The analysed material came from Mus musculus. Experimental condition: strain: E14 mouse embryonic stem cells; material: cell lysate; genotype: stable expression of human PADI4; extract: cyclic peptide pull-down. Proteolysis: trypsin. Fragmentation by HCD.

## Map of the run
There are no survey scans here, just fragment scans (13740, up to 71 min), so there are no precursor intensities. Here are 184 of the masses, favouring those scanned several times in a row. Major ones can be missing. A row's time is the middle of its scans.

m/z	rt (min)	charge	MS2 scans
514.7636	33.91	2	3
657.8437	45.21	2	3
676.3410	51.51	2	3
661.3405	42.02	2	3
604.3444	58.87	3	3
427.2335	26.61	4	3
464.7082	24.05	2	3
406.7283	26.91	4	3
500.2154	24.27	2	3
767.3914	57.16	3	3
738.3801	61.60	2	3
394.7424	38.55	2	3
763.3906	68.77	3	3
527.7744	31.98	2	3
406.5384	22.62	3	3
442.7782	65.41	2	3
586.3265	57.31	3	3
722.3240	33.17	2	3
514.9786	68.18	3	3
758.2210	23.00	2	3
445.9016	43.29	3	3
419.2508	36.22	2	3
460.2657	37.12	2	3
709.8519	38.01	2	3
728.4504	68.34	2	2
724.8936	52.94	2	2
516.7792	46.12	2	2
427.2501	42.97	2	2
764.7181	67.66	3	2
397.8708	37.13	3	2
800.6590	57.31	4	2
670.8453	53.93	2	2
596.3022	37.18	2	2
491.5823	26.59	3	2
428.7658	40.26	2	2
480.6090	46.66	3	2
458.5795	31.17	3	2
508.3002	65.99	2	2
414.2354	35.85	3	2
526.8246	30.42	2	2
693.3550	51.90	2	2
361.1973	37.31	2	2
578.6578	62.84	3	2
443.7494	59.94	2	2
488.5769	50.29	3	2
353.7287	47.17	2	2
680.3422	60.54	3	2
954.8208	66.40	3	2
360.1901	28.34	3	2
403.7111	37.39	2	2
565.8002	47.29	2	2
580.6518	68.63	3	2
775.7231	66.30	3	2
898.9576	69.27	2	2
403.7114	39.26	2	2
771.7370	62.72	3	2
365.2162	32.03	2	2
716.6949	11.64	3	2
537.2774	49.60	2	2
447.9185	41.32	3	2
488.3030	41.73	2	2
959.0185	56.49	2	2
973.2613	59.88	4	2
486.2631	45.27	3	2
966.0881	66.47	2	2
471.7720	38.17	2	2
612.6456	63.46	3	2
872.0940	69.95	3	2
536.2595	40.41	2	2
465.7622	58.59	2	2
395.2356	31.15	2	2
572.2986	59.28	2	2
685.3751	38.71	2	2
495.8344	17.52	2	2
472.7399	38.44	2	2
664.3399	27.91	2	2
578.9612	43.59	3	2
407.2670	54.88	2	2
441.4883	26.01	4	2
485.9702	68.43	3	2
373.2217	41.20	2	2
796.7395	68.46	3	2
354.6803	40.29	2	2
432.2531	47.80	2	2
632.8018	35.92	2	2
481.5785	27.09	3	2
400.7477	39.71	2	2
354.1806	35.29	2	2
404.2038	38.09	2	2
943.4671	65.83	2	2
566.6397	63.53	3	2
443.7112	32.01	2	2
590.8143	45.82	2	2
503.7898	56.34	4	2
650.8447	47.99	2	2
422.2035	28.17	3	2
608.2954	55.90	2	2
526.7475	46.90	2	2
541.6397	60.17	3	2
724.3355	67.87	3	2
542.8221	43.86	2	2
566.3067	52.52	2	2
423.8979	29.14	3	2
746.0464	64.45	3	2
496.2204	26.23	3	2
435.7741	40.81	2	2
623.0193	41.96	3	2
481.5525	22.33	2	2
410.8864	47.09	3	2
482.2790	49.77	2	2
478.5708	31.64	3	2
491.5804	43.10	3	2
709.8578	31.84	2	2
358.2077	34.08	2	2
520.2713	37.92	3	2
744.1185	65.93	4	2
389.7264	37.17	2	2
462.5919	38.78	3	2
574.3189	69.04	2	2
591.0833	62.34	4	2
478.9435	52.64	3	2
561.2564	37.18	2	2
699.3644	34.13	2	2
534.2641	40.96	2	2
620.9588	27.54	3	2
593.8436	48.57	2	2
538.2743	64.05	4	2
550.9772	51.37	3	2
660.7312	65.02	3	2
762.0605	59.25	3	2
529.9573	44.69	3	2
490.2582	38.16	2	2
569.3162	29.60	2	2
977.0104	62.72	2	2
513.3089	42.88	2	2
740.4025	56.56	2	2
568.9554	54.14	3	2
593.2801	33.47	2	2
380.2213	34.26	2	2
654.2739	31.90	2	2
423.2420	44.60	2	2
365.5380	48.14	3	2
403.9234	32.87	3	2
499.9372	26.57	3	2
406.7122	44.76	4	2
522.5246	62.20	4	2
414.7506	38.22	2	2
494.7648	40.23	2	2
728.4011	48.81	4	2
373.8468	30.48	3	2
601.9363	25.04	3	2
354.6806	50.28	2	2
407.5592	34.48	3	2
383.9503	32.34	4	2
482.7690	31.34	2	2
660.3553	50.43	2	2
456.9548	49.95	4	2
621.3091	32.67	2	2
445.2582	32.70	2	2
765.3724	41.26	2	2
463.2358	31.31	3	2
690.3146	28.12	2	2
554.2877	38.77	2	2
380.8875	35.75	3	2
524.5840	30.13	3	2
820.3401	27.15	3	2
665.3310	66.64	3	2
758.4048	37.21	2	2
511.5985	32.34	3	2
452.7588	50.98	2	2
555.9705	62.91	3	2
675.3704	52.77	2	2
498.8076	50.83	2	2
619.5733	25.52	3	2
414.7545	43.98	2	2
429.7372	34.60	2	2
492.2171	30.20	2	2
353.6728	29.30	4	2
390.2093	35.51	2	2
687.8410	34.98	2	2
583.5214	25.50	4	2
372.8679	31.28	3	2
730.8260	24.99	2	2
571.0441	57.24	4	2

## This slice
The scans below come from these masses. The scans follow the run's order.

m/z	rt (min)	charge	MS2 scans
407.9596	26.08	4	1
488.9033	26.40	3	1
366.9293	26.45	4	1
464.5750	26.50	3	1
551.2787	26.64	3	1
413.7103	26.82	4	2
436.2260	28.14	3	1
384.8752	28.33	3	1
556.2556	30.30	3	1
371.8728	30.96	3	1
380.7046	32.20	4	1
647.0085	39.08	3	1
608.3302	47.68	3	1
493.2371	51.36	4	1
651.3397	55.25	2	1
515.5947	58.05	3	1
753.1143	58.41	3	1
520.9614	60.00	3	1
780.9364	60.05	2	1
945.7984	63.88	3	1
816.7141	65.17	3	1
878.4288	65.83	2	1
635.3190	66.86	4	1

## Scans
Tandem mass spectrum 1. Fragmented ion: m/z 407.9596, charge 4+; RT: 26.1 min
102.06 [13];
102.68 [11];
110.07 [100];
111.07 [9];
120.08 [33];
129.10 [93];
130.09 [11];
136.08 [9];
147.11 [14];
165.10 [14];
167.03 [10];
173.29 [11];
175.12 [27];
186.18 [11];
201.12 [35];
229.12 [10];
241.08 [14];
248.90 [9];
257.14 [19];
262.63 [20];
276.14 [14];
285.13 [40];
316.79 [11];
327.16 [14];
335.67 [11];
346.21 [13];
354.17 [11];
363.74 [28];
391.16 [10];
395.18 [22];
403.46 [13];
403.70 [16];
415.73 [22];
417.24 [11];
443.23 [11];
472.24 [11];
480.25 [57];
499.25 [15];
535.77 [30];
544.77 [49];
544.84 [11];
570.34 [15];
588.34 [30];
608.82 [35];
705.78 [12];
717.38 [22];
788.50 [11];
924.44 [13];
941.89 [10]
Assigned peaks:
| m/z | ion |
|---|---|
| 175.12 | y(1) |
| 417.24 | y(3) |
| 415.73 | y(6) 2+ |
| 480.25 | y(7) 2+ |
| 544.77 | y(8) 2+ |
| 608.82 | y(9) 2+ |
| 285.13 | b(2) |
| 335.67 | b(5) 2+ |
| 535.77 | y(8)-H2O 2+ |
| 395.18 | b(3)-H2O |
| 262.63 | b(4)-NH3 2+ |
| 327.16 | b(5)-NH3 2+ |
| 257.14 | a(2) |
| 403.46 | parent-H2O 4+ |
| 403.70 | parent-NH3 4+ |
| 276.14 | internal FQ |
| 102.06 | imm. E |
| 110.07 | imm. H |
| 120.08 | imm. F |
Possible sequences:
1) HFQKEEQERLER: 0.99

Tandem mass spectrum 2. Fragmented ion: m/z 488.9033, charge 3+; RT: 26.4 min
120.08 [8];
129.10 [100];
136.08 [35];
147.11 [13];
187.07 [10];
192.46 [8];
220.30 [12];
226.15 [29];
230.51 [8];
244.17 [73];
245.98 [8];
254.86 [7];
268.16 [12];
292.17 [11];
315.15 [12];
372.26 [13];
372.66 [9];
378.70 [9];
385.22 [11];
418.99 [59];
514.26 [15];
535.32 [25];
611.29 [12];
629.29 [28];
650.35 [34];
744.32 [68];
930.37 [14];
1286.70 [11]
Assigned peaks:
| m/z | ion |
|---|---|
| 147.11 | y(1) |
| 244.17 | y(2) |
| 372.26 | y(3) |
| 535.32 | y(4) |
| 268.16 | y(4) 2+ |
| 650.35 | y(5) |
| 385.22 | b(3) |
| 514.26 | b(4) |
| 629.29 | b(5) |
| 315.15 | b(5) 2+ |
| 744.32 | b(6) |
| 372.66 | b(6) 2+ |
| 930.37 | b(8) |
| 129.10 | y(1)-H2O |
| 226.15 | y(2)-H2O |
| 611.29 | b(5)-H2O |
| 187.07 | internal DA |
| 292.17 | internal YK |
| 136.08 | imm. Y |
Possible sequences:
1) LRDEDDADYKPK: 0.99

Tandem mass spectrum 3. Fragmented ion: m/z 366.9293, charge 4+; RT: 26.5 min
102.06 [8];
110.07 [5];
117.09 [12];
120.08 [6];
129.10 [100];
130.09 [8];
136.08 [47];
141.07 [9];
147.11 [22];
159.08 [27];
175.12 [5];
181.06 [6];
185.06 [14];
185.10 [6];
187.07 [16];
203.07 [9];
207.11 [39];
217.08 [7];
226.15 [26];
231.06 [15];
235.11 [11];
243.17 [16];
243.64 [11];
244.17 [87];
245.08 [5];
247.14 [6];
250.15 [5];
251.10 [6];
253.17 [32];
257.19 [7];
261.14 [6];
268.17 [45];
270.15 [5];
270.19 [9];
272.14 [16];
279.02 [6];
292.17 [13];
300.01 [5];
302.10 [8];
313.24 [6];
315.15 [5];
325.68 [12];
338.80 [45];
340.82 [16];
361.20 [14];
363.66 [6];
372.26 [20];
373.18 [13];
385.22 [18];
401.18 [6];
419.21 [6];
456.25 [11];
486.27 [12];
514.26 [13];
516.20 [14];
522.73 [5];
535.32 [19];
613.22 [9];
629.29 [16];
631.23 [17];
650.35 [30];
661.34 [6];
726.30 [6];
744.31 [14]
Same neutral mass as scan 2, in a different charge state and at about the same time. Recurring here: scan 2's b(5) 2+, b(6), y(1), y(2), y(3), y(4), y(4) 2+ and y(5).
Assigned peaks:
| m/z | ion |
|---|---|
| 147.11 | y(1) |
| 244.17 | y(2) |
| 372.26 | y(3) |
| 535.32 | y(4) |
| 268.17 | y(4) 2+ |
| 650.35 | y(5) |
| 325.68 | y(5) 2+ |
| 361.20 | y(6) 2+ |
| 270.19 | b(2) |
| 385.22 | b(3) |
| 514.26 | b(4) |
| 629.29 | b(5) |
| 315.15 | b(5) 2+ |
| 744.31 | b(6) |
| 129.10 | y(1)-H2O |
| 130.09 | y(1)-NH3 |
| 226.15 | y(2)-H2O |
| 253.17 | b(2)-NH3 |
| 726.30 | b(6)-H2O |
| 363.66 | b(6)-H2O 2+ |
| 486.27 | a(4) |
| 159.08 | internal DA-CO |
| 187.07 | internal DA |
| 203.07 | internal DD-CO |
| 217.08 | internal DE-CO |
| 231.06 | internal DD |
| 245.08 | internal DE |
| 272.14 | internal RD |
| 292.17 | internal YK |
| 302.10 | internal DDA |
| 401.18 | internal RDE |
| 516.20 | internal RDED |
| 102.06 | imm. E |
| 136.08 | imm. Y |
Possible sequences:
1) LRDEDDADYKPK: 0.99

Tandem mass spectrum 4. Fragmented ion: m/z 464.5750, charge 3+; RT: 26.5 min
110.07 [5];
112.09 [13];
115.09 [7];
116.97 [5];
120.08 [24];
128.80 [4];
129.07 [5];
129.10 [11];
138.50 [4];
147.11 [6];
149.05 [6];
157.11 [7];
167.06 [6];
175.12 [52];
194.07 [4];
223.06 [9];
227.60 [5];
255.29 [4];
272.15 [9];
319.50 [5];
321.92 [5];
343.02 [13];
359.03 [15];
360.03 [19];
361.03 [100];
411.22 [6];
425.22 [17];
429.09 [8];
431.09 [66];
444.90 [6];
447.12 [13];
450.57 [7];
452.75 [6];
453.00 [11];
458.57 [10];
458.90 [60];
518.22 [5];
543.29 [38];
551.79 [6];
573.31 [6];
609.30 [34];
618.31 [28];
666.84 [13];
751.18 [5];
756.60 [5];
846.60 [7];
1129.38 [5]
Assigned peaks:
| m/z | ion |
|---|---|
| 175.12 | y(1) |
| 543.29 | y(5) |
| 272.15 | y(5) 2+ |
| 618.31 | y(11) 2+ |
| 425.22 | b(7) 2+ |
| 551.79 | b(10) 2+ |
| 609.30 | b(11) 2+ |
| 157.11 | y(1)-H2O |
| 458.57 | parent-H2O 3+ |
| 458.90 | parent-NH3 3+ |
| 112.09 | imm. R-NH3 |
| 120.08 | imm. F |
Possible sequences:
1) RSFSSQRPGVDR: 0.90

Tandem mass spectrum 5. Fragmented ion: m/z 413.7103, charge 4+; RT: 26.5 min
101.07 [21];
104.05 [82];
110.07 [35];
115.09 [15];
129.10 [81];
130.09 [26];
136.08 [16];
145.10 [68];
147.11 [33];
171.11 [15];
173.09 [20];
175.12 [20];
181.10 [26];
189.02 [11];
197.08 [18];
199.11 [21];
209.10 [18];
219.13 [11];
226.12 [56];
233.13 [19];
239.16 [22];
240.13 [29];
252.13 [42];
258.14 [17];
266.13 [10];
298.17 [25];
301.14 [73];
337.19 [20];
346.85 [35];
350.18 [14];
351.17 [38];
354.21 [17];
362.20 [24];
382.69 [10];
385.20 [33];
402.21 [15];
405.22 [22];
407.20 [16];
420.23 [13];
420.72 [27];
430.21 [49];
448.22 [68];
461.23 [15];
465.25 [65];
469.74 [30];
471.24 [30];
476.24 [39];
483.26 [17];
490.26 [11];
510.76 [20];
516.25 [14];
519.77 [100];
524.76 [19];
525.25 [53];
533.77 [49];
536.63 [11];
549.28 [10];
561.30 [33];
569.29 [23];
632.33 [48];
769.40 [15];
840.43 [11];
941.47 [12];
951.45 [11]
Assigned peaks:
| m/z | ion |
|---|---|
| 147.11 | y(1) |
| 362.20 | y(3) |
| 490.26 | y(4) |
| 561.30 | y(5) |
| 632.33 | y(6) |
| 769.40 | y(7) |
| 385.20 | y(7) 2+ |
| 840.43 | y(8) |
| 420.72 | y(8) 2+ |
| 941.47 | y(9) |
| 471.24 | y(9) 2+ |
| 519.77 | y(10) 2+ |
| 346.85 | y(10) 3+ |
| 258.14 | b(2) |
| 483.26 | b(4) |
| 129.10 | y(1)-H2O |
| 130.09 | y(1)-NH3 |
| 173.09 | y(3)-NH3 2+ |
| 510.76 | y(10)-H2O 2+ |
| 240.13 | b(2)-H2O |
| 337.19 | b(3)-H2O |
| 465.25 | b(4)-H2O |
| 233.13 | b(4)-H2O 2+ |
| 171.11 | internal PT-CO |
| 181.10 | internal PT-H2O |
| 199.11 | internal PT |
| 209.10 | internal AH |
| 226.12 | internal PQ |
| 354.21 | internal KPQ |
| 407.20 | internal PTAH |
| 549.28 | internal PTAHAA |
| 101.07 | imm. Q |
| 104.05 | imm. M |
| 110.07 | imm. H |
Possible sequences:
1) EKPQMPTAHAAQSQK: 0.99

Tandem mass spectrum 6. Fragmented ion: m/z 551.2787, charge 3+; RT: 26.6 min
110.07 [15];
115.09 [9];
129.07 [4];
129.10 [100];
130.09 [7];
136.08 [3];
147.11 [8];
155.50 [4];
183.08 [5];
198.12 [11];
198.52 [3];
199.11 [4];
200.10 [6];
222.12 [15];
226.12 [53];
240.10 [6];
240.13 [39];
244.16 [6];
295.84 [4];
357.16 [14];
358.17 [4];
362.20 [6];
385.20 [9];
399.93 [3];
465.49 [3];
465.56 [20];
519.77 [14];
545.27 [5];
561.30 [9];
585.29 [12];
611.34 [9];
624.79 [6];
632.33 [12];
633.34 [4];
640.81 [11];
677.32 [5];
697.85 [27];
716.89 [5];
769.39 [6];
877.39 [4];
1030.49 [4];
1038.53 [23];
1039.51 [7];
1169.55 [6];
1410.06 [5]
The same neutral mass as scan 5, at another charge and at about the same time. Recurring here: scan 5's y(1), y(3), y(5), y(6), y(7), y(7) 2+ and y(10) 2+.
Assigned peaks:
| m/z | ion |
|---|---|
| 147.11 | y(1) |
| 362.20 | y(3) |
| 561.30 | y(5) |
| 632.33 | y(6) |
| 769.39 | y(7) |
| 385.20 | y(7) 2+ |
| 1038.53 | y(10) |
| 519.77 | y(10) 2+ |
| 1169.55 | y(11) |
| 585.29 | y(11) 2+ |
| 697.85 | y(13) 2+ |
| 465.56 | y(13) 3+ |
| 129.10 | y(1)-H2O |
| 130.09 | y(1)-NH3 |
| 640.81 | y(12)-NH3 2+ |
| 240.13 | b(2)-H2O |
| 545.27 | parent-H2O 3+ |
| 357.16 | internal PQM |
| 110.07 | imm. H |
Possible sequences:
1) EKPQMPTAHAAQSQK: 0.99

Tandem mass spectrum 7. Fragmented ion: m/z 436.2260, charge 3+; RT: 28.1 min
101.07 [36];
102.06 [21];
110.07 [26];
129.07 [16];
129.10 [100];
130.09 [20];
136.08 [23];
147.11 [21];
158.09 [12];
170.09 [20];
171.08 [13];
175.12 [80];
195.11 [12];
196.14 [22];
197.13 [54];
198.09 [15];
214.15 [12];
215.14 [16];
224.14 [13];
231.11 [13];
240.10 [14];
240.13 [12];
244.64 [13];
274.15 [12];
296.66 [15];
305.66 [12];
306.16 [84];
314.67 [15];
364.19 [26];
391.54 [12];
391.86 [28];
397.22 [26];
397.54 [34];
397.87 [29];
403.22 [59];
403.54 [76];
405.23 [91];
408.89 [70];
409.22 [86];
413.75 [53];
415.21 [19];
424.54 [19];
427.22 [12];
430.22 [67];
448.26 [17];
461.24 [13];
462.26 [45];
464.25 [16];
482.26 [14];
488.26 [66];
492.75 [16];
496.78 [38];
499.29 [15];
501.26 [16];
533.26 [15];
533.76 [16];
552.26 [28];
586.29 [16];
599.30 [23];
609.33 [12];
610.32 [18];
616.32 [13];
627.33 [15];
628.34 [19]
Assigned peaks:
| m/z | ion |
|---|---|
| 175.12 | y(1) |
| 306.16 | y(2) |
| 405.23 | y(3) |
| 552.26 | y(4) |
| 533.26 | y(8) 2+ |
| 499.29 | b(4) |
| 501.26 | b(8) 2+ |
| 158.09 | y(1)-NH3 |
| 488.26 | y(4)-CH4SO |
| 224.14 | b(2)-H2O |
| 482.26 | b(4)-NH3 |
| 609.33 | b(5)-H2O |
| 610.32 | b(5)-NH3 |
| 305.66 | b(5)-NH3 2+ |
| 101.07 | a(1) |
| 214.15 | a(2) |
| 430.22 | parent-H2O 3+ |
| 102.06 | imm. E |
| 533.76 | y(8) 2+ isotope |
Possible sequences:
1) QLKEQQM[Oxidation]VMR: 0.99

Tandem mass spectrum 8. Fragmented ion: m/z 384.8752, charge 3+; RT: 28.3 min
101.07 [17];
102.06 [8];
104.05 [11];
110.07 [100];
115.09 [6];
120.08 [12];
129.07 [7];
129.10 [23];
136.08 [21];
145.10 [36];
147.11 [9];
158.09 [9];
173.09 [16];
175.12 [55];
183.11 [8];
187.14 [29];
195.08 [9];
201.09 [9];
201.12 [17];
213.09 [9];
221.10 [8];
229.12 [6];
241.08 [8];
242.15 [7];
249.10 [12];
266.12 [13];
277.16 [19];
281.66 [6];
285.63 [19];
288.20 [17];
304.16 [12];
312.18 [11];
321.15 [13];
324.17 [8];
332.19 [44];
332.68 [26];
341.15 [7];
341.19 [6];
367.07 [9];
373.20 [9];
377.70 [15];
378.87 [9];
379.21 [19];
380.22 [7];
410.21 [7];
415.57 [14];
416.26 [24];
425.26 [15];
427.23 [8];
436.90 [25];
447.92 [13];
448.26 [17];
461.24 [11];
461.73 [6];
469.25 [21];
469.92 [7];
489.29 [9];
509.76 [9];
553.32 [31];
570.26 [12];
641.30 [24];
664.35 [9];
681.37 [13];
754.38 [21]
Assigned peaks:
| m/z | ion |
|---|---|
| 175.12 | y(1) |
| 288.20 | y(2) |
| 416.26 | y(3) |
| 553.32 | y(4) |
| 277.16 | y(4) 2+ |
| 681.37 | y(5) |
| 341.19 | y(5) 2+ |
| 448.26 | y(7) 2+ |
| 158.09 | y(1)-NH3 |
| 664.35 | y(5)-NH3 |
| 332.68 | y(5)-NH3 2+ |
| 241.08 | b(2)-NH3 |
| 341.15 | b(3)-H2O |
| 101.07 | a(1) |
| 378.87 | parent-H2O 3+ |
| 379.21 | internal IQH |
| 102.06 | imm. E |
| 110.07 | imm. H |
Possible sequences:
1) QETIQHQLR: 0.99

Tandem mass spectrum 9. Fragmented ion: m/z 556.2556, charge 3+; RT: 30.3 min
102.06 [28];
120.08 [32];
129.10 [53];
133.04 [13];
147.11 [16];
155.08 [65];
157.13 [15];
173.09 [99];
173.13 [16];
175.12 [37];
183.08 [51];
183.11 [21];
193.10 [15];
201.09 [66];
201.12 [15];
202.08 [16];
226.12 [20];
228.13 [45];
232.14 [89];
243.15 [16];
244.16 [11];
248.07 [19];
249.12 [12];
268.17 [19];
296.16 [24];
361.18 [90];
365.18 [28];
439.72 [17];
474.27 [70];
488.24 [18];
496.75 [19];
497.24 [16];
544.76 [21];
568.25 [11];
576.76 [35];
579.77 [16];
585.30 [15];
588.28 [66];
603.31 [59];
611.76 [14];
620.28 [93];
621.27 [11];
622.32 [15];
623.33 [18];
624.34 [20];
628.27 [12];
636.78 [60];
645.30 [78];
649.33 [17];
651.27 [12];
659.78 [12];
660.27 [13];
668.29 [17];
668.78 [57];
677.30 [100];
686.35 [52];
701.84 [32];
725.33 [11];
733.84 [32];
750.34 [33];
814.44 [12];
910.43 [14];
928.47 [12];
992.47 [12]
Assigned peaks:
| m/z | ion |
|---|---|
| 175.12 | y(1) |
| 232.14 | y(2) |
| 361.18 | y(3) |
| 474.27 | y(4) |
| 603.31 | y(5) |
| 750.34 | y(6) |
| 439.72 | y(7) 2+ |
| 496.75 | y(8) 2+ |
| 576.76 | y(9) 2+ |
| 620.28 | y(10) 2+ |
| 677.30 | y(11) 2+ |
| 733.84 | y(12) 2+ |
| 201.09 | b(2) |
| 585.30 | y(5)-H2O |
| 686.35 | y(6)-CH4SO |
| 814.44 | y(7)-CH4SO |
| 488.24 | y(8)-NH3 2+ |
| 544.76 | y(9)-CH4SO 2+ |
| 568.25 | y(9)-NH3 2+ |
| 588.28 | y(10)-CH4SO 2+ |
| 611.76 | y(10)-NH3 2+ |
| 645.30 | y(11)-CH4SO 2+ |
| 668.29 | y(11)-H2O 2+ |
| 668.78 | y(11)-NH3 2+ |
| 701.84 | y(12)-CH4SO 2+ |
| 725.33 | y(12)-NH3 2+ |
| 183.08 | b(2)-H2O |
| 296.16 | b(3)-H2O |
| 102.06 | a(1) |
| 173.09 | a(2) |
| 202.08 | internal NS |
| 228.13 | internal LN |
| 243.15 | internal NK |
| 248.07 | internal SC[Carbamidomethyl] |
| 133.04 | imm. C(cam) |
Possible sequences:
1) EALNSC[Carbamidomethyl]NKM[Oxidation]EIEGR: 0.99

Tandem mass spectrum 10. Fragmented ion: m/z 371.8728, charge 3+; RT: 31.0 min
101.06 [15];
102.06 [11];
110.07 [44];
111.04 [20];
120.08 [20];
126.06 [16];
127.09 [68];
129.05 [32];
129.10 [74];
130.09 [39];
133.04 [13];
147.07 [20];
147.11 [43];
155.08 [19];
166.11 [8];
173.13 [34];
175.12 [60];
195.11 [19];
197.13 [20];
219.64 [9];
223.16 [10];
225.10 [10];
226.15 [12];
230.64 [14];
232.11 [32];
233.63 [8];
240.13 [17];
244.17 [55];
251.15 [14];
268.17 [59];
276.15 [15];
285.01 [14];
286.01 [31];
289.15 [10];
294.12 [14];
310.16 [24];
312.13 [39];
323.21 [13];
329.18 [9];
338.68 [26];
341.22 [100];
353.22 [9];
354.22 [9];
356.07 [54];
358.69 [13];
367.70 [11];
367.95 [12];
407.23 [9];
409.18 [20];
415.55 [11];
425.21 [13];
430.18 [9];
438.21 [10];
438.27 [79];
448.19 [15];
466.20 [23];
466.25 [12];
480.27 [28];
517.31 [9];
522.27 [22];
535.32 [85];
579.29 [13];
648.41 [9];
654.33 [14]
Assigned peaks:
| m/z | ion |
|---|---|
| 147.11 | y(1) |
| 244.17 | y(2) |
| 341.22 | y(3) |
| 438.27 | y(4) |
| 219.64 | y(4) 2+ |
| 535.32 | y(5) |
| 268.17 | y(5) 2+ |
| 648.41 | y(6) |
| 480.27 | y(9) 2+ |
| 155.08 | b(2) |
| 579.29 | b(6) |
| 338.68 | b(7) 2+ |
| 129.10 | y(1)-H2O |
| 130.09 | y(1)-NH3 |
| 226.15 | y(2)-H2O |
| 323.21 | y(3)-H2O |
| 448.19 | b(5)-H2O |
| 127.09 | a(2) |
| 195.11 | internal PP |
| 223.16 | internal HL-CO |
| 225.10 | internal SH |
| 251.15 | internal HL |
| 294.12 | internal SSH-H2O |
| 312.13 | internal SSH |
| 409.18 | internal PSSH |
| 425.21 | internal SSHL |
| 522.27 | internal PSSHL |
| 110.07 | imm. H |
Possible sequences:
1) GPSSHLPPPPK: 0.99

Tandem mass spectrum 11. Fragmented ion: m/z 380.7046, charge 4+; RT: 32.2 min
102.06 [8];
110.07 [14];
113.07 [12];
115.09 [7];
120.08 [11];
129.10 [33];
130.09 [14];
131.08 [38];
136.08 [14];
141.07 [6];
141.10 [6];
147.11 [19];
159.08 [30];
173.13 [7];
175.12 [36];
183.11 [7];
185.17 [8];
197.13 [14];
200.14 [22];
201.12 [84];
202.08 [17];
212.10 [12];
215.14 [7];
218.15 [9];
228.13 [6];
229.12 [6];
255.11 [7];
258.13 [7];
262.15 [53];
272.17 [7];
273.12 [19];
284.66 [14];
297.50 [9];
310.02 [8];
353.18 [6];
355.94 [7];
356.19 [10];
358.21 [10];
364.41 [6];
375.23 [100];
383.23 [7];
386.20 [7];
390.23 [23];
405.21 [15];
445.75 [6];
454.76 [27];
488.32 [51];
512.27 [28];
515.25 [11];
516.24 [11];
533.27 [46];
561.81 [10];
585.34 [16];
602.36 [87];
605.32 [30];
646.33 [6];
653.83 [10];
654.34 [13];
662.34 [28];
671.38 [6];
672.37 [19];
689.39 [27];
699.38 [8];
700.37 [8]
Assigned peaks:
| m/z | ion |
|---|---|
| 175.12 | y(1) |
| 272.17 | y(2) |
| 390.23 | y(6) 2+ |
| 454.76 | y(7) 2+ |
| 512.27 | y(8) 2+ |
| 561.81 | y(9) 2+ |
| 605.32 | y(10) 2+ |
| 662.34 | y(11) 2+ |
| 355.94 | y(12) 4+ |
| 197.13 | b(2) |
| 445.75 | y(7)-H2O 2+ |
| 653.83 | y(11)-NH3 2+ |
| 102.06 | imm. E |
| 110.07 | imm. H |
| 356.19 | y(12) 4+ isotope |
Possible sequences:
1) VPNSVDEHRLTPR: 0.99

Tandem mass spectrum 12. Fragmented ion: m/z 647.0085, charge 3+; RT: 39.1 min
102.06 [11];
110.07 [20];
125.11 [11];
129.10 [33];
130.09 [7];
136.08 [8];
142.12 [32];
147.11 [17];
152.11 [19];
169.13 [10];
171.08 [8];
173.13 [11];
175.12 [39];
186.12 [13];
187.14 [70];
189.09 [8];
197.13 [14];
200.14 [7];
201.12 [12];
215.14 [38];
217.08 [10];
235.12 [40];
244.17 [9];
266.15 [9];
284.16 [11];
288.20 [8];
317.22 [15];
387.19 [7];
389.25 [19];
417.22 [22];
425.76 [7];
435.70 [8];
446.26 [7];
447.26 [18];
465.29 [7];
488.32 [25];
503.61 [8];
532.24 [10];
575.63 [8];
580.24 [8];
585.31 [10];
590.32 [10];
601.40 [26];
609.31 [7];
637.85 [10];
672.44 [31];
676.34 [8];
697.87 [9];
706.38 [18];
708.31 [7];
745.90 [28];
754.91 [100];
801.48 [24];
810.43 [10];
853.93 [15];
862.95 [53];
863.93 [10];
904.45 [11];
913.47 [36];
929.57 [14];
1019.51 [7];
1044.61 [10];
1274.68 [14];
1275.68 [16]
Assigned peaks:
| m/z | ion |
|---|---|
| 175.12 | y(1) |
| 288.20 | y(2) |
| 389.25 | y(3) |
| 488.32 | y(4) |
| 601.40 | y(5) |
| 672.44 | y(6) |
| 801.48 | y(7) |
| 929.57 | y(8) |
| 465.29 | y(8) 2+ |
| 1044.61 | y(9) |
| 637.85 | y(11) 2+ |
| 706.38 | y(12) 2+ |
| 754.91 | y(13) 2+ |
| 862.95 | y(15) 2+ |
| 575.63 | y(15) 3+ |
| 913.47 | y(16) 2+ |
| 609.31 | y(16) 3+ |
| 215.14 | b(2) |
| 186.12 | y(3)-H2O 2+ |
| 697.87 | y(12)-NH3 2+ |
| 745.90 | y(13)-H2O 2+ |
| 810.43 | y(14)-H2O 2+ |
| 853.93 | y(15)-H2O 2+ |
| 197.13 | b(2)-H2O |
| 284.16 | b(3)-H2O |
| 187.14 | a(2) |
| 171.08 | internal TS-H2O |
| 173.13 | internal VT-CO |
| 189.09 | internal TS |
| 201.12 | internal VT |
| 217.08 | internal SE |
| 235.12 | internal PH |
| 580.24 | internal PHTED |
| 102.06 | imm. E |
| 110.07 | imm. H |
Possible sequences:
1) LTSEPHTEDKEALVTIR: 0.99

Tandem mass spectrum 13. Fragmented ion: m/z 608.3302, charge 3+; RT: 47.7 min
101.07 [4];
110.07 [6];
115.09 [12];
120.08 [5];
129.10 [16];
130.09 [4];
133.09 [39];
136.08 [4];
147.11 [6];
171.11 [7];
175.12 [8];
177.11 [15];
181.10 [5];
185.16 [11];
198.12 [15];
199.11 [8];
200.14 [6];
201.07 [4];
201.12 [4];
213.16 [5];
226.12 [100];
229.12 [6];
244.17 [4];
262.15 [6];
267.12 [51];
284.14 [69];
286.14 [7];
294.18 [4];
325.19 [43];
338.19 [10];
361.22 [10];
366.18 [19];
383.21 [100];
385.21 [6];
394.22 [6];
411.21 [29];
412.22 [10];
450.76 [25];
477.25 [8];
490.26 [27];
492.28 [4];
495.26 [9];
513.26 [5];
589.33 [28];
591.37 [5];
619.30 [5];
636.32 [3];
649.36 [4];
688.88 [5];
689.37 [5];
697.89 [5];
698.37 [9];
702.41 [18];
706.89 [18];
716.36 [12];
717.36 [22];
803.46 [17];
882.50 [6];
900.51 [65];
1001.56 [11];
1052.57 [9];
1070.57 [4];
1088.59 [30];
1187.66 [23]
Assigned peaks: none made
Possible sequences: unknown

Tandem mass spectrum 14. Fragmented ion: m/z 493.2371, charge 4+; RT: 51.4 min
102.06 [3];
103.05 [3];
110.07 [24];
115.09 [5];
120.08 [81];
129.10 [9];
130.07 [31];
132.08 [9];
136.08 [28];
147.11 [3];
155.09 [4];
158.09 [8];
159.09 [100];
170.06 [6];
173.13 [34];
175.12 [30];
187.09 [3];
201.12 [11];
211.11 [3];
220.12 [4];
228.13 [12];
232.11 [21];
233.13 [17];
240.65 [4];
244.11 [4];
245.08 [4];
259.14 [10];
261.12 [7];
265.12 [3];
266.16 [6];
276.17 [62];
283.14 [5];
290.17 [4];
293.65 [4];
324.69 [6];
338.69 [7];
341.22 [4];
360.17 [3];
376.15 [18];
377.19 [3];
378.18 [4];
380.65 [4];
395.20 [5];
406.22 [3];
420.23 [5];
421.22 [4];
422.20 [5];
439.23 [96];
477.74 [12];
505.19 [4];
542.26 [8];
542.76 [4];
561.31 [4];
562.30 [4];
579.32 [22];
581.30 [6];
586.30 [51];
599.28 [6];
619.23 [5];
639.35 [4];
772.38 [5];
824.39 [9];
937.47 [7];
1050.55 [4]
Assigned peaks: none made
Possible sequences: no reliable match

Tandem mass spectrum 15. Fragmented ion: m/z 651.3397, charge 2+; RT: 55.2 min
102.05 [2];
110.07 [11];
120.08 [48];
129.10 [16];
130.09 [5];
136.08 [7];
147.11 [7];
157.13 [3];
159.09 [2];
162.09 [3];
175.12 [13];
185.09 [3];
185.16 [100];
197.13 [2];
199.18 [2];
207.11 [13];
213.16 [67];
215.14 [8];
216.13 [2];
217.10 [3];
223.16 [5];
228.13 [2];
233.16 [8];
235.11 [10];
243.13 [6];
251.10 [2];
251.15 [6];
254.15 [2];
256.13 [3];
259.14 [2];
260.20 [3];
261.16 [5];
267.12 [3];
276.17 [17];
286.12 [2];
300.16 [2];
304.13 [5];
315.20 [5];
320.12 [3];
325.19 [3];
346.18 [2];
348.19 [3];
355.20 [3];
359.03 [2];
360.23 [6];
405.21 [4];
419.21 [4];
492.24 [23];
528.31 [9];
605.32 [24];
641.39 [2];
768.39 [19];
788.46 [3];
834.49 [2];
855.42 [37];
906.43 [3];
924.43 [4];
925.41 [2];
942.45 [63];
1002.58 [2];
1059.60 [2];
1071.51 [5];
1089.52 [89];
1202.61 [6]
Assigned peaks:
| m/z | ion |
|---|---|
| 175.12 | y(1) |
| 276.17 | y(2) |
| 405.21 | y(3) |
| 492.24 | y(4) |
| 605.32 | y(5) |
| 768.39 | y(6) |
| 855.42 | y(7) |
| 942.45 | y(8) |
| 1089.52 | y(9) |
| 1202.61 | y(10) |
| 213.16 | b(2) |
| 360.23 | b(3) |
| 259.14 | y(2)-NH3 |
| 419.21 | y(7)-H2O 2+ |
| 1071.51 | y(9)-H2O |
| 185.16 | a(2) |
| 207.11 | internal FS-CO |
| 217.10 | internal FS-H2O |
| 233.16 | internal LF-CO |
| 235.11 | internal FS |
| 251.10 | internal SY |
| 261.16 | internal LF |
| 348.19 | internal LFS |
| 102.05 | imm. E |
| 120.08 | imm. F |
| 136.08 | imm. Y |
Possible sequences:
1) VLFSSYLSETR: 0.99

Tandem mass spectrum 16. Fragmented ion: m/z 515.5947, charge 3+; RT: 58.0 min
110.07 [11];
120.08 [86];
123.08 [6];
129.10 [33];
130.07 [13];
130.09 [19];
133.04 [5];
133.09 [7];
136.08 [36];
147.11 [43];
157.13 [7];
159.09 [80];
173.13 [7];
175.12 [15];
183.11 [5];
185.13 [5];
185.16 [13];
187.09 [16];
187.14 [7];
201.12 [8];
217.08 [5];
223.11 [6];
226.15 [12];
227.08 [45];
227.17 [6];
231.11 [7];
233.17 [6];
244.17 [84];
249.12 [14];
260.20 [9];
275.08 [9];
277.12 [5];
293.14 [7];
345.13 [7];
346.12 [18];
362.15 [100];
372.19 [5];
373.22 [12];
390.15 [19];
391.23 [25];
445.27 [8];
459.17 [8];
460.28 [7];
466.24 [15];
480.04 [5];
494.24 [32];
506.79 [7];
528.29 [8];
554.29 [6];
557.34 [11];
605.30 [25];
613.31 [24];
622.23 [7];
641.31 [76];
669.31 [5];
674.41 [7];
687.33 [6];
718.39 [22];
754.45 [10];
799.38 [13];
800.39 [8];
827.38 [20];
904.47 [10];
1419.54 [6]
Assigned peaks:
| m/z | ion |
|---|---|
| 147.11 | y(1) |
| 260.20 | y(2) |
| 605.30 | y(5) |
| 718.39 | y(6) |
| 904.47 | y(7) |
| 494.24 | b(4) |
| 641.31 | b(5) |
| 827.38 | b(6) |
| 129.10 | y(1)-H2O |
| 130.09 | y(1)-NH3 |
| 466.24 | a(4) |
| 613.31 | a(5) |
| 346.12 | internal C[Carbamidomethyl]NA |
| 120.08 | imm. F |
| 133.04 | imm. C(cam) |
| 136.08 | imm. Y |
| 159.09 | imm. W |
Possible sequences:
1) RSSYFWLC[Carbamidomethyl]NALK: 0.99

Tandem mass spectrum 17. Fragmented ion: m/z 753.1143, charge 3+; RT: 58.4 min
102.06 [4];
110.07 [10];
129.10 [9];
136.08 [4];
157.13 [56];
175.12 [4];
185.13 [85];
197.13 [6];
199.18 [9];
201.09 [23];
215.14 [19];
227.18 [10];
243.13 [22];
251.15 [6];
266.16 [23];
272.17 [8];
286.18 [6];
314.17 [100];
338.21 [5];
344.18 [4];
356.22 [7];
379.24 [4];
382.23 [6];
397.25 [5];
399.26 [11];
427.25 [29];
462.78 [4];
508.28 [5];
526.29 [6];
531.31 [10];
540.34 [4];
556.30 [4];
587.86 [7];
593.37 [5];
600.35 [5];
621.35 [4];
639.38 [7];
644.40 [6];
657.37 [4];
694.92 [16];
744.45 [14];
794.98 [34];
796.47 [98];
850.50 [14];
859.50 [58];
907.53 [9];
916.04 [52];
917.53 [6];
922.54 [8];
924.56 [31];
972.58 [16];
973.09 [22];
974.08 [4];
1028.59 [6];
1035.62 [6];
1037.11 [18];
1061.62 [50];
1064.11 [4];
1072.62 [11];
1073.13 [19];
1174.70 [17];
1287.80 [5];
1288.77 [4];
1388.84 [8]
Assigned peaks:
| m/z | ion |
|---|---|
| 175.12 | y(1) |
| 272.17 | y(2) |
| 600.35 | y(5) |
| 796.47 | y(7) |
| 924.56 | y(8) |
| 462.78 | y(8) 2+ |
| 1061.62 | y(9) |
| 531.31 | y(9) 2+ |
| 1174.70 | y(10) |
| 587.86 | y(10) 2+ |
| 644.40 | y(11) 2+ |
| 1388.84 | y(12) |
| 694.92 | y(12) 2+ |
| 744.45 | y(13) 2+ |
| 794.98 | y(14) 2+ |
| 859.50 | y(15) 2+ |
| 916.04 | y(16) 2+ |
| 972.58 | y(17) 2+ |
| 1037.11 | y(18) 2+ |
| 1072.62 | y(19) 2+ |
| 185.13 | b(2) |
| 314.17 | b(3) |
| 427.25 | b(4) |
| 540.34 | b(5) |
| 907.53 | y(8)-NH3 |
| 850.50 | y(15)-H2O 2+ |
| 1028.59 | y(18)-NH3 2+ |
| 1064.11 | y(19)-NH3 2+ |
| 157.13 | a(2) |
| 286.18 | a(3) |
| 399.26 | a(4) |
| 197.13 | internal PV |
| 199.18 | internal LL-CO |
| 201.09 | internal AE |
| 215.14 | internal TL |
| 227.18 | internal LL |
| 243.13 | internal EL |
| 251.15 | internal IH |
| 266.16 | internal HK |
| 338.21 | internal ELL-H2O |
| 344.18 | internal LET |
| 356.22 | internal ELL |
| 379.24 | internal IHK |
| 397.25 | internal PVSL |
| 102.06 | imm. E |
| 110.07 | imm. H |
| 973.09 | y(17) 2+ isotope |
| 1073.13 | y(19) 2+ isotope |
Possible sequences:
1) IAELLETVTLIHKPVSLQPR: 0.99

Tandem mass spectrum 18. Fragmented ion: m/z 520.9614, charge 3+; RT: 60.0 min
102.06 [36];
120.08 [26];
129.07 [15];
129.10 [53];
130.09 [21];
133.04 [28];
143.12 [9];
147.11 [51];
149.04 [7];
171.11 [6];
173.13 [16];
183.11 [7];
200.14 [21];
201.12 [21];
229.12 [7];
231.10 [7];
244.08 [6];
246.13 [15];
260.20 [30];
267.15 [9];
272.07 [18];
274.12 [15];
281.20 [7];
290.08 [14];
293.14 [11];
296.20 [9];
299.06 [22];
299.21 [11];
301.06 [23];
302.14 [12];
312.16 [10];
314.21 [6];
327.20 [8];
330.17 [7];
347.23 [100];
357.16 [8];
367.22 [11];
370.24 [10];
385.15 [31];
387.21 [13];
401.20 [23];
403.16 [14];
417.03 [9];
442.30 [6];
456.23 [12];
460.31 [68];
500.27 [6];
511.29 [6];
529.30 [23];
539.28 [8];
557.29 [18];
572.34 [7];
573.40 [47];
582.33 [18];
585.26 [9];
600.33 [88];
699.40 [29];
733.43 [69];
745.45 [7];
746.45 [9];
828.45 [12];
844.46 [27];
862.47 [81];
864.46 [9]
Assigned peaks:
| m/z | ion |
|---|---|
| 147.11 | y(1) |
| 260.20 | y(2) |
| 347.23 | y(3) |
| 460.31 | y(4) |
| 573.40 | y(5) |
| 733.43 | y(6) |
| 367.22 | y(6) 2+ |
| 862.47 | y(7) |
| 200.14 | b(2) |
| 299.21 | b(3) |
| 529.30 | b(5) |
| 600.33 | b(6) |
| 699.40 | b(7) |
| 828.45 | b(8) |
| 129.10 | y(1)-H2O |
| 130.09 | y(1)-NH3 |
| 442.30 | y(4)-H2O |
| 844.46 | y(7)-H2O |
| 183.11 | b(2)-NH3 |
| 281.20 | b(3)-H2O |
| 511.29 | b(5)-H2O |
| 582.33 | b(6)-H2O |
| 572.34 | a(6) |
| 143.12 | internal AV-CO |
| 171.11 | internal AV |
| 173.13 | internal VT-CO |
| 201.12 | internal VT |
| 229.12 | internal VE |
| 231.10 | internal TE |
| 246.13 | internal C[Carbamidomethyl]L-CO |
| 272.07 | internal EC[Carbamidomethyl]-H2O |
| 274.12 | internal C[Carbamidomethyl]L |
| 290.08 | internal EC[Carbamidomethyl] |
| 296.20 | internal LLS-H2O |
| 302.14 | internal TEA |
| 312.16 | internal VTE-H2O |
| 314.21 | internal LLS |
| 330.17 | internal VTE |
| 385.15 | internal EC[Carbamidomethyl]L-H2O |
| 387.21 | internal C[Carbamidomethyl]LL |
| 401.20 | internal VTEA |
| 403.16 | internal EC[Carbamidomethyl]L |
| 102.06 | imm. E |
| 133.04 | imm. C(cam) |
Possible sequences:
1) AKVTEAVEC[Carbamidomethyl]LLSLK: 0.99

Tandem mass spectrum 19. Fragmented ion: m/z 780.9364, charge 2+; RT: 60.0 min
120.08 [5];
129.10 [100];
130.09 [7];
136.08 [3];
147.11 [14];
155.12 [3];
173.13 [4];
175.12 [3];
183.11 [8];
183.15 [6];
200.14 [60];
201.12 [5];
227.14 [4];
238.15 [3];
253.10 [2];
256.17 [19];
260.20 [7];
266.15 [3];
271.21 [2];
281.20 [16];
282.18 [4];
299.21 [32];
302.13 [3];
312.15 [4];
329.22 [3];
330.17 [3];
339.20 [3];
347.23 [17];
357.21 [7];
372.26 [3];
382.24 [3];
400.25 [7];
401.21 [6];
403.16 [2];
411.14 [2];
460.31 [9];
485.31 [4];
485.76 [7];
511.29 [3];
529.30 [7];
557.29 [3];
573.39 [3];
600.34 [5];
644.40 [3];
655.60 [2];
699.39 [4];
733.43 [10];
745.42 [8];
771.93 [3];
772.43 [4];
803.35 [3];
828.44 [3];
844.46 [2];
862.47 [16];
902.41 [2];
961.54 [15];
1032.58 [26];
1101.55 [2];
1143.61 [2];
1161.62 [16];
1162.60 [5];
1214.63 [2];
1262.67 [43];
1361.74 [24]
Same neutral mass as scan 18, at another charge and at about the same time. Recurring here: that scan's b(8), y(1), y(2), y(3), y(4), y(5), y(6) and y(7).
Assigned peaks:
| m/z | ion |
|---|---|
| 147.11 | y(1) |
| 260.20 | y(2) |
| 347.23 | y(3) |
| 460.31 | y(4) |
| 573.39 | y(5) |
| 733.43 | y(6) |
| 862.47 | y(7) |
| 961.54 | y(8) |
| 1032.58 | y(9) |
| 1161.62 | y(10) |
| 1262.67 | y(11) |
| 1361.74 | y(12) |
| 745.42 | y(13) 2+ |
| 200.14 | b(2) |
| 299.21 | b(3) |
| 400.25 | b(4) |
| 529.30 | b(5) |
| 600.34 | b(6) |
| 699.39 | b(7) |
| 828.44 | b(8) |
| 1101.55 | b(10) |
| 129.10 | y(1)-H2O |
| 130.09 | y(1)-NH3 |
| 329.22 | y(3)-H2O |
| 844.46 | y(7)-H2O |
| 1143.61 | y(10)-H2O |
| 183.11 | b(2)-NH3 |
| 281.20 | b(3)-H2O |
| 282.18 | b(3)-NH3 |
| 382.24 | b(4)-H2O |
| 511.29 | b(5)-H2O |
| 271.21 | a(3) |
| 372.26 | a(4) |
| 771.93 | parent-H2O 2+ |
| 772.43 | parent-NH3 2+ |
| 173.13 | internal VT-CO |
| 201.12 | internal VT |
| 302.13 | internal TEA |
| 312.15 | internal VTE-H2O |
| 330.17 | internal VTE |
| 401.21 | internal VTEA |
| 403.16 | internal EC[Carbamidomethyl]L |
Possible sequences:
1) AKVTEAVEC[Carbamidomethyl]LLSLK: 0.99

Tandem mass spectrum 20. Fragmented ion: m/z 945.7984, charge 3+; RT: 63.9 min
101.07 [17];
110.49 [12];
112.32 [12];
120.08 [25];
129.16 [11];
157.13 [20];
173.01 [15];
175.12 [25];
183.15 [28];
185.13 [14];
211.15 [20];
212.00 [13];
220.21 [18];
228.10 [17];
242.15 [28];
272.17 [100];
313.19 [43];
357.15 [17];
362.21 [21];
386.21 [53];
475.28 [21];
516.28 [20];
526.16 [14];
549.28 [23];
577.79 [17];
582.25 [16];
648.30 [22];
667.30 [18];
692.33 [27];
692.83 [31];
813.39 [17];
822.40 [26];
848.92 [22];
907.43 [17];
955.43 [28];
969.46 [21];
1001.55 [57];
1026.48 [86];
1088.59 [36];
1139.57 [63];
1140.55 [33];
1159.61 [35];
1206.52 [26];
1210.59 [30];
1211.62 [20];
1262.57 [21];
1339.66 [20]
Assigned peaks:
| m/z | ion |
|---|---|
| 175.12 | y(1) |
| 272.17 | y(2) |
| 386.21 | y(3) |
| 549.28 | y(4) |
| 822.40 | y(6) |
| 969.46 | y(7) |
| 1026.48 | y(8) |
| 1139.57 | y(9) |
| 1210.59 | y(10) |
| 1339.66 | y(11) |
| 577.79 | b(11) 2+ |
| 692.33 | b(14) 2+ |
| 813.39 | b(16) 2+ |
| 848.92 | b(17) 2+ |
| 648.30 | b(13)-NH3 2+ |
| 157.13 | internal AL-CO |
| 185.13 | internal AL |
| 242.15 | internal ALG |
| 101.07 | imm. Q |
| 120.08 | imm. F |
| 692.83 | b(14) 2+ isotope |
Possible sequences:
1) AHISSQNSELSSAALQ[Deamidated]ALGFC[Carbamidomethyl]LYNPR: 0.80
2) AHISSQN[Deamidated]SELSSAALQALGFC[Carbamidomethyl]LYNPR: 0.05

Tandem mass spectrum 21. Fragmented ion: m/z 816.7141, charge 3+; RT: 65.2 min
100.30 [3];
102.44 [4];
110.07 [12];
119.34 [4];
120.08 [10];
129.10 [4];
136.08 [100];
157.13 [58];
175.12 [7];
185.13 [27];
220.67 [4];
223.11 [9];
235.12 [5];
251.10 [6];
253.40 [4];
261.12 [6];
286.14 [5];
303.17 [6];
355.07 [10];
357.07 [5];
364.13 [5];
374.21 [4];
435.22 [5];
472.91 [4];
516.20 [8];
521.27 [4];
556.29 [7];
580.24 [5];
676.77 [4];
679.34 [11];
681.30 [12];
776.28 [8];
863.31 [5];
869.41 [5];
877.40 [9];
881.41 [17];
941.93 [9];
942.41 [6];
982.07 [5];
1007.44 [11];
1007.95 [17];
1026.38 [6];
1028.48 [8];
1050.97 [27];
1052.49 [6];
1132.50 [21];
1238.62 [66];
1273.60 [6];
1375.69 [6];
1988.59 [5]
Assigned peaks:
| m/z | ion |
|---|---|
| 175.12 | y(1) |
| 681.30 | y(6) |
| 881.41 | y(8) |
| 1028.48 | y(9) |
| 1238.62 | y(11) |
| 1375.69 | y(12) |
| 877.40 | y(15) 2+ |
| 941.93 | y(16) 2+ |
| 1007.44 | y(17) 2+ |
| 1050.97 | y(18) 2+ |
| 1132.50 | y(19) 2+ |
| 185.13 | b(2) |
| 435.22 | b(4) |
| 679.34 | y(12)-H2O 2+ |
| 157.13 | a(2) |
| 223.11 | internal YS-CO |
| 235.12 | internal HP |
| 251.10 | internal YS |
| 516.20 | internal C[Carbamidomethyl]AFH |
| 110.07 | imm. H |
| 120.08 | imm. F |
| 136.08 | imm. Y |
Possible sequences:
1) ALYSMEC[Carbamidomethyl]AFHPLFSLTSGTC[Carbamidomethyl]R: 0.90

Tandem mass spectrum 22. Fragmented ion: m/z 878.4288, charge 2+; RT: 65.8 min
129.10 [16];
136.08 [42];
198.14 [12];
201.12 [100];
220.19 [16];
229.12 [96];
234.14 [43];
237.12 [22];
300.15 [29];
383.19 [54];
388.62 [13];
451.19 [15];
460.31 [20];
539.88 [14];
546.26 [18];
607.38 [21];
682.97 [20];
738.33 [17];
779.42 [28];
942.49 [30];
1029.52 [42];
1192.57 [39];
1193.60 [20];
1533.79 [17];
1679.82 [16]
Assigned peaks:
| m/z | ion |
|---|---|
| 234.14 | y(2) |
| 460.31 | y(4) |
| 607.38 | y(5) |
| 779.42 | y(7) |
| 942.49 | y(8) |
| 1029.52 | y(9) |
| 1192.57 | y(10) |
| 229.12 | b(2) |
| 300.15 | b(3) |
| 129.10 | y(1)-H2O |
| 383.19 | b(4)-H2O |
| 546.26 | b(5)-H2O |
| 201.12 | a(2) |
| 136.08 | imm. Y |
Possible sequences:
1) DLATYYSYGDFLLSK: 0.99

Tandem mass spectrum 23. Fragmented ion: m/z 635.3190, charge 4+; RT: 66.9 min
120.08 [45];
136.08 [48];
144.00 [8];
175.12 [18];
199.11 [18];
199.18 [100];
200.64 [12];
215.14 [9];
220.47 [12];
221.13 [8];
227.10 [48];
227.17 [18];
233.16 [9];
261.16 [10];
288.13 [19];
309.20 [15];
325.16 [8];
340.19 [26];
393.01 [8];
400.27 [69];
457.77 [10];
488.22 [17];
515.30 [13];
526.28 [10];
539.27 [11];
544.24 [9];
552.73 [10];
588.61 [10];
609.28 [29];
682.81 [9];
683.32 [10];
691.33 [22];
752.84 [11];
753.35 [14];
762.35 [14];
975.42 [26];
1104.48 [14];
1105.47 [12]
Assigned peaks:
| m/z | ion |
|---|---|
| 175.12 | y(1) |
| 400.27 | y(3) |
| 200.64 | y(3) 2+ |
| 515.30 | y(4) |
| 975.42 | y(8) |
| 488.22 | y(8) 2+ |
| 1104.48 | y(9) |
| 552.73 | y(9) 2+ |
| 609.28 | y(10) 2+ |
| 682.81 | y(11) 2+ |
| 227.17 | b(2) |
| 752.84 | y(13)-H2O 2+ |
| 753.35 | y(13)-NH3 2+ |
| 199.18 | a(2) |
| 199.11 | internal PE-CO |
| 227.10 | internal PE |
| 233.16 | internal FL-CO |
| 261.16 | internal FL |
| 340.19 | internal IPE |
| 691.33 | internal PEISTY |
| 120.08 | imm. F |
| 136.08 | imm. Y |
| 683.32 | y(11) 2+ isotope |
Possible sequences:
1) IIPEISTYVGTFLEGC[Carbamidomethyl]QDDPKR: 0.90

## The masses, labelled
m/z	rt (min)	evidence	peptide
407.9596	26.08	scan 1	HFQKEEQERLER
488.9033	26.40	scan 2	LRDEDDADYKPK
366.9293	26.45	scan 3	LRDEDDADYKPK
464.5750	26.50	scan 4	RSFSSQRPGVDR
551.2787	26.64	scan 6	EKPQMPTAHAAQSQK
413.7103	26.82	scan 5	EKPQMPTAHAAQSQK
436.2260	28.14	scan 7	QLKEQQM[Oxidation]VMR
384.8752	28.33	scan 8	QETIQHQLR
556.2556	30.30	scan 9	EALNSC[Carbamidomethyl]NKM[Oxidation]EIEGR
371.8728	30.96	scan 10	GPSSHLPPPPK
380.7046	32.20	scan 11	VPNSVDEHRLTPR
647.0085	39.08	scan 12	LTSEPHTEDKEALVTIR
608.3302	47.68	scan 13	unknown
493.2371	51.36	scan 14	unknown
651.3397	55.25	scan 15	VLFSSYLSETR
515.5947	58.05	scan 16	RSSYFWLC[Carbamidomethyl]NALK
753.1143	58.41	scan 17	IAELLETVTLIHKPVSLQPR
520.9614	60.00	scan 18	AKVTEAVEC[Carbamidomethyl]LLSLK
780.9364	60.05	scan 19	AKVTEAVEC[Carbamidomethyl]LLSLK
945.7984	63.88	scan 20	AHISSQNSELSSAALQ[Deamidated]ALGFC[Carbamidomethyl]LYNPR (site uncertain)
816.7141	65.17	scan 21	ALYSMEC[Carbamidomethyl]AFHPLFSLTSGTC[Carbamidomethyl]R
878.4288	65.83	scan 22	DLATYYSYGDFLLSK
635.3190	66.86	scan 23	IIPEISTYVGTFLEGC[Carbamidomethyl]QDDPKR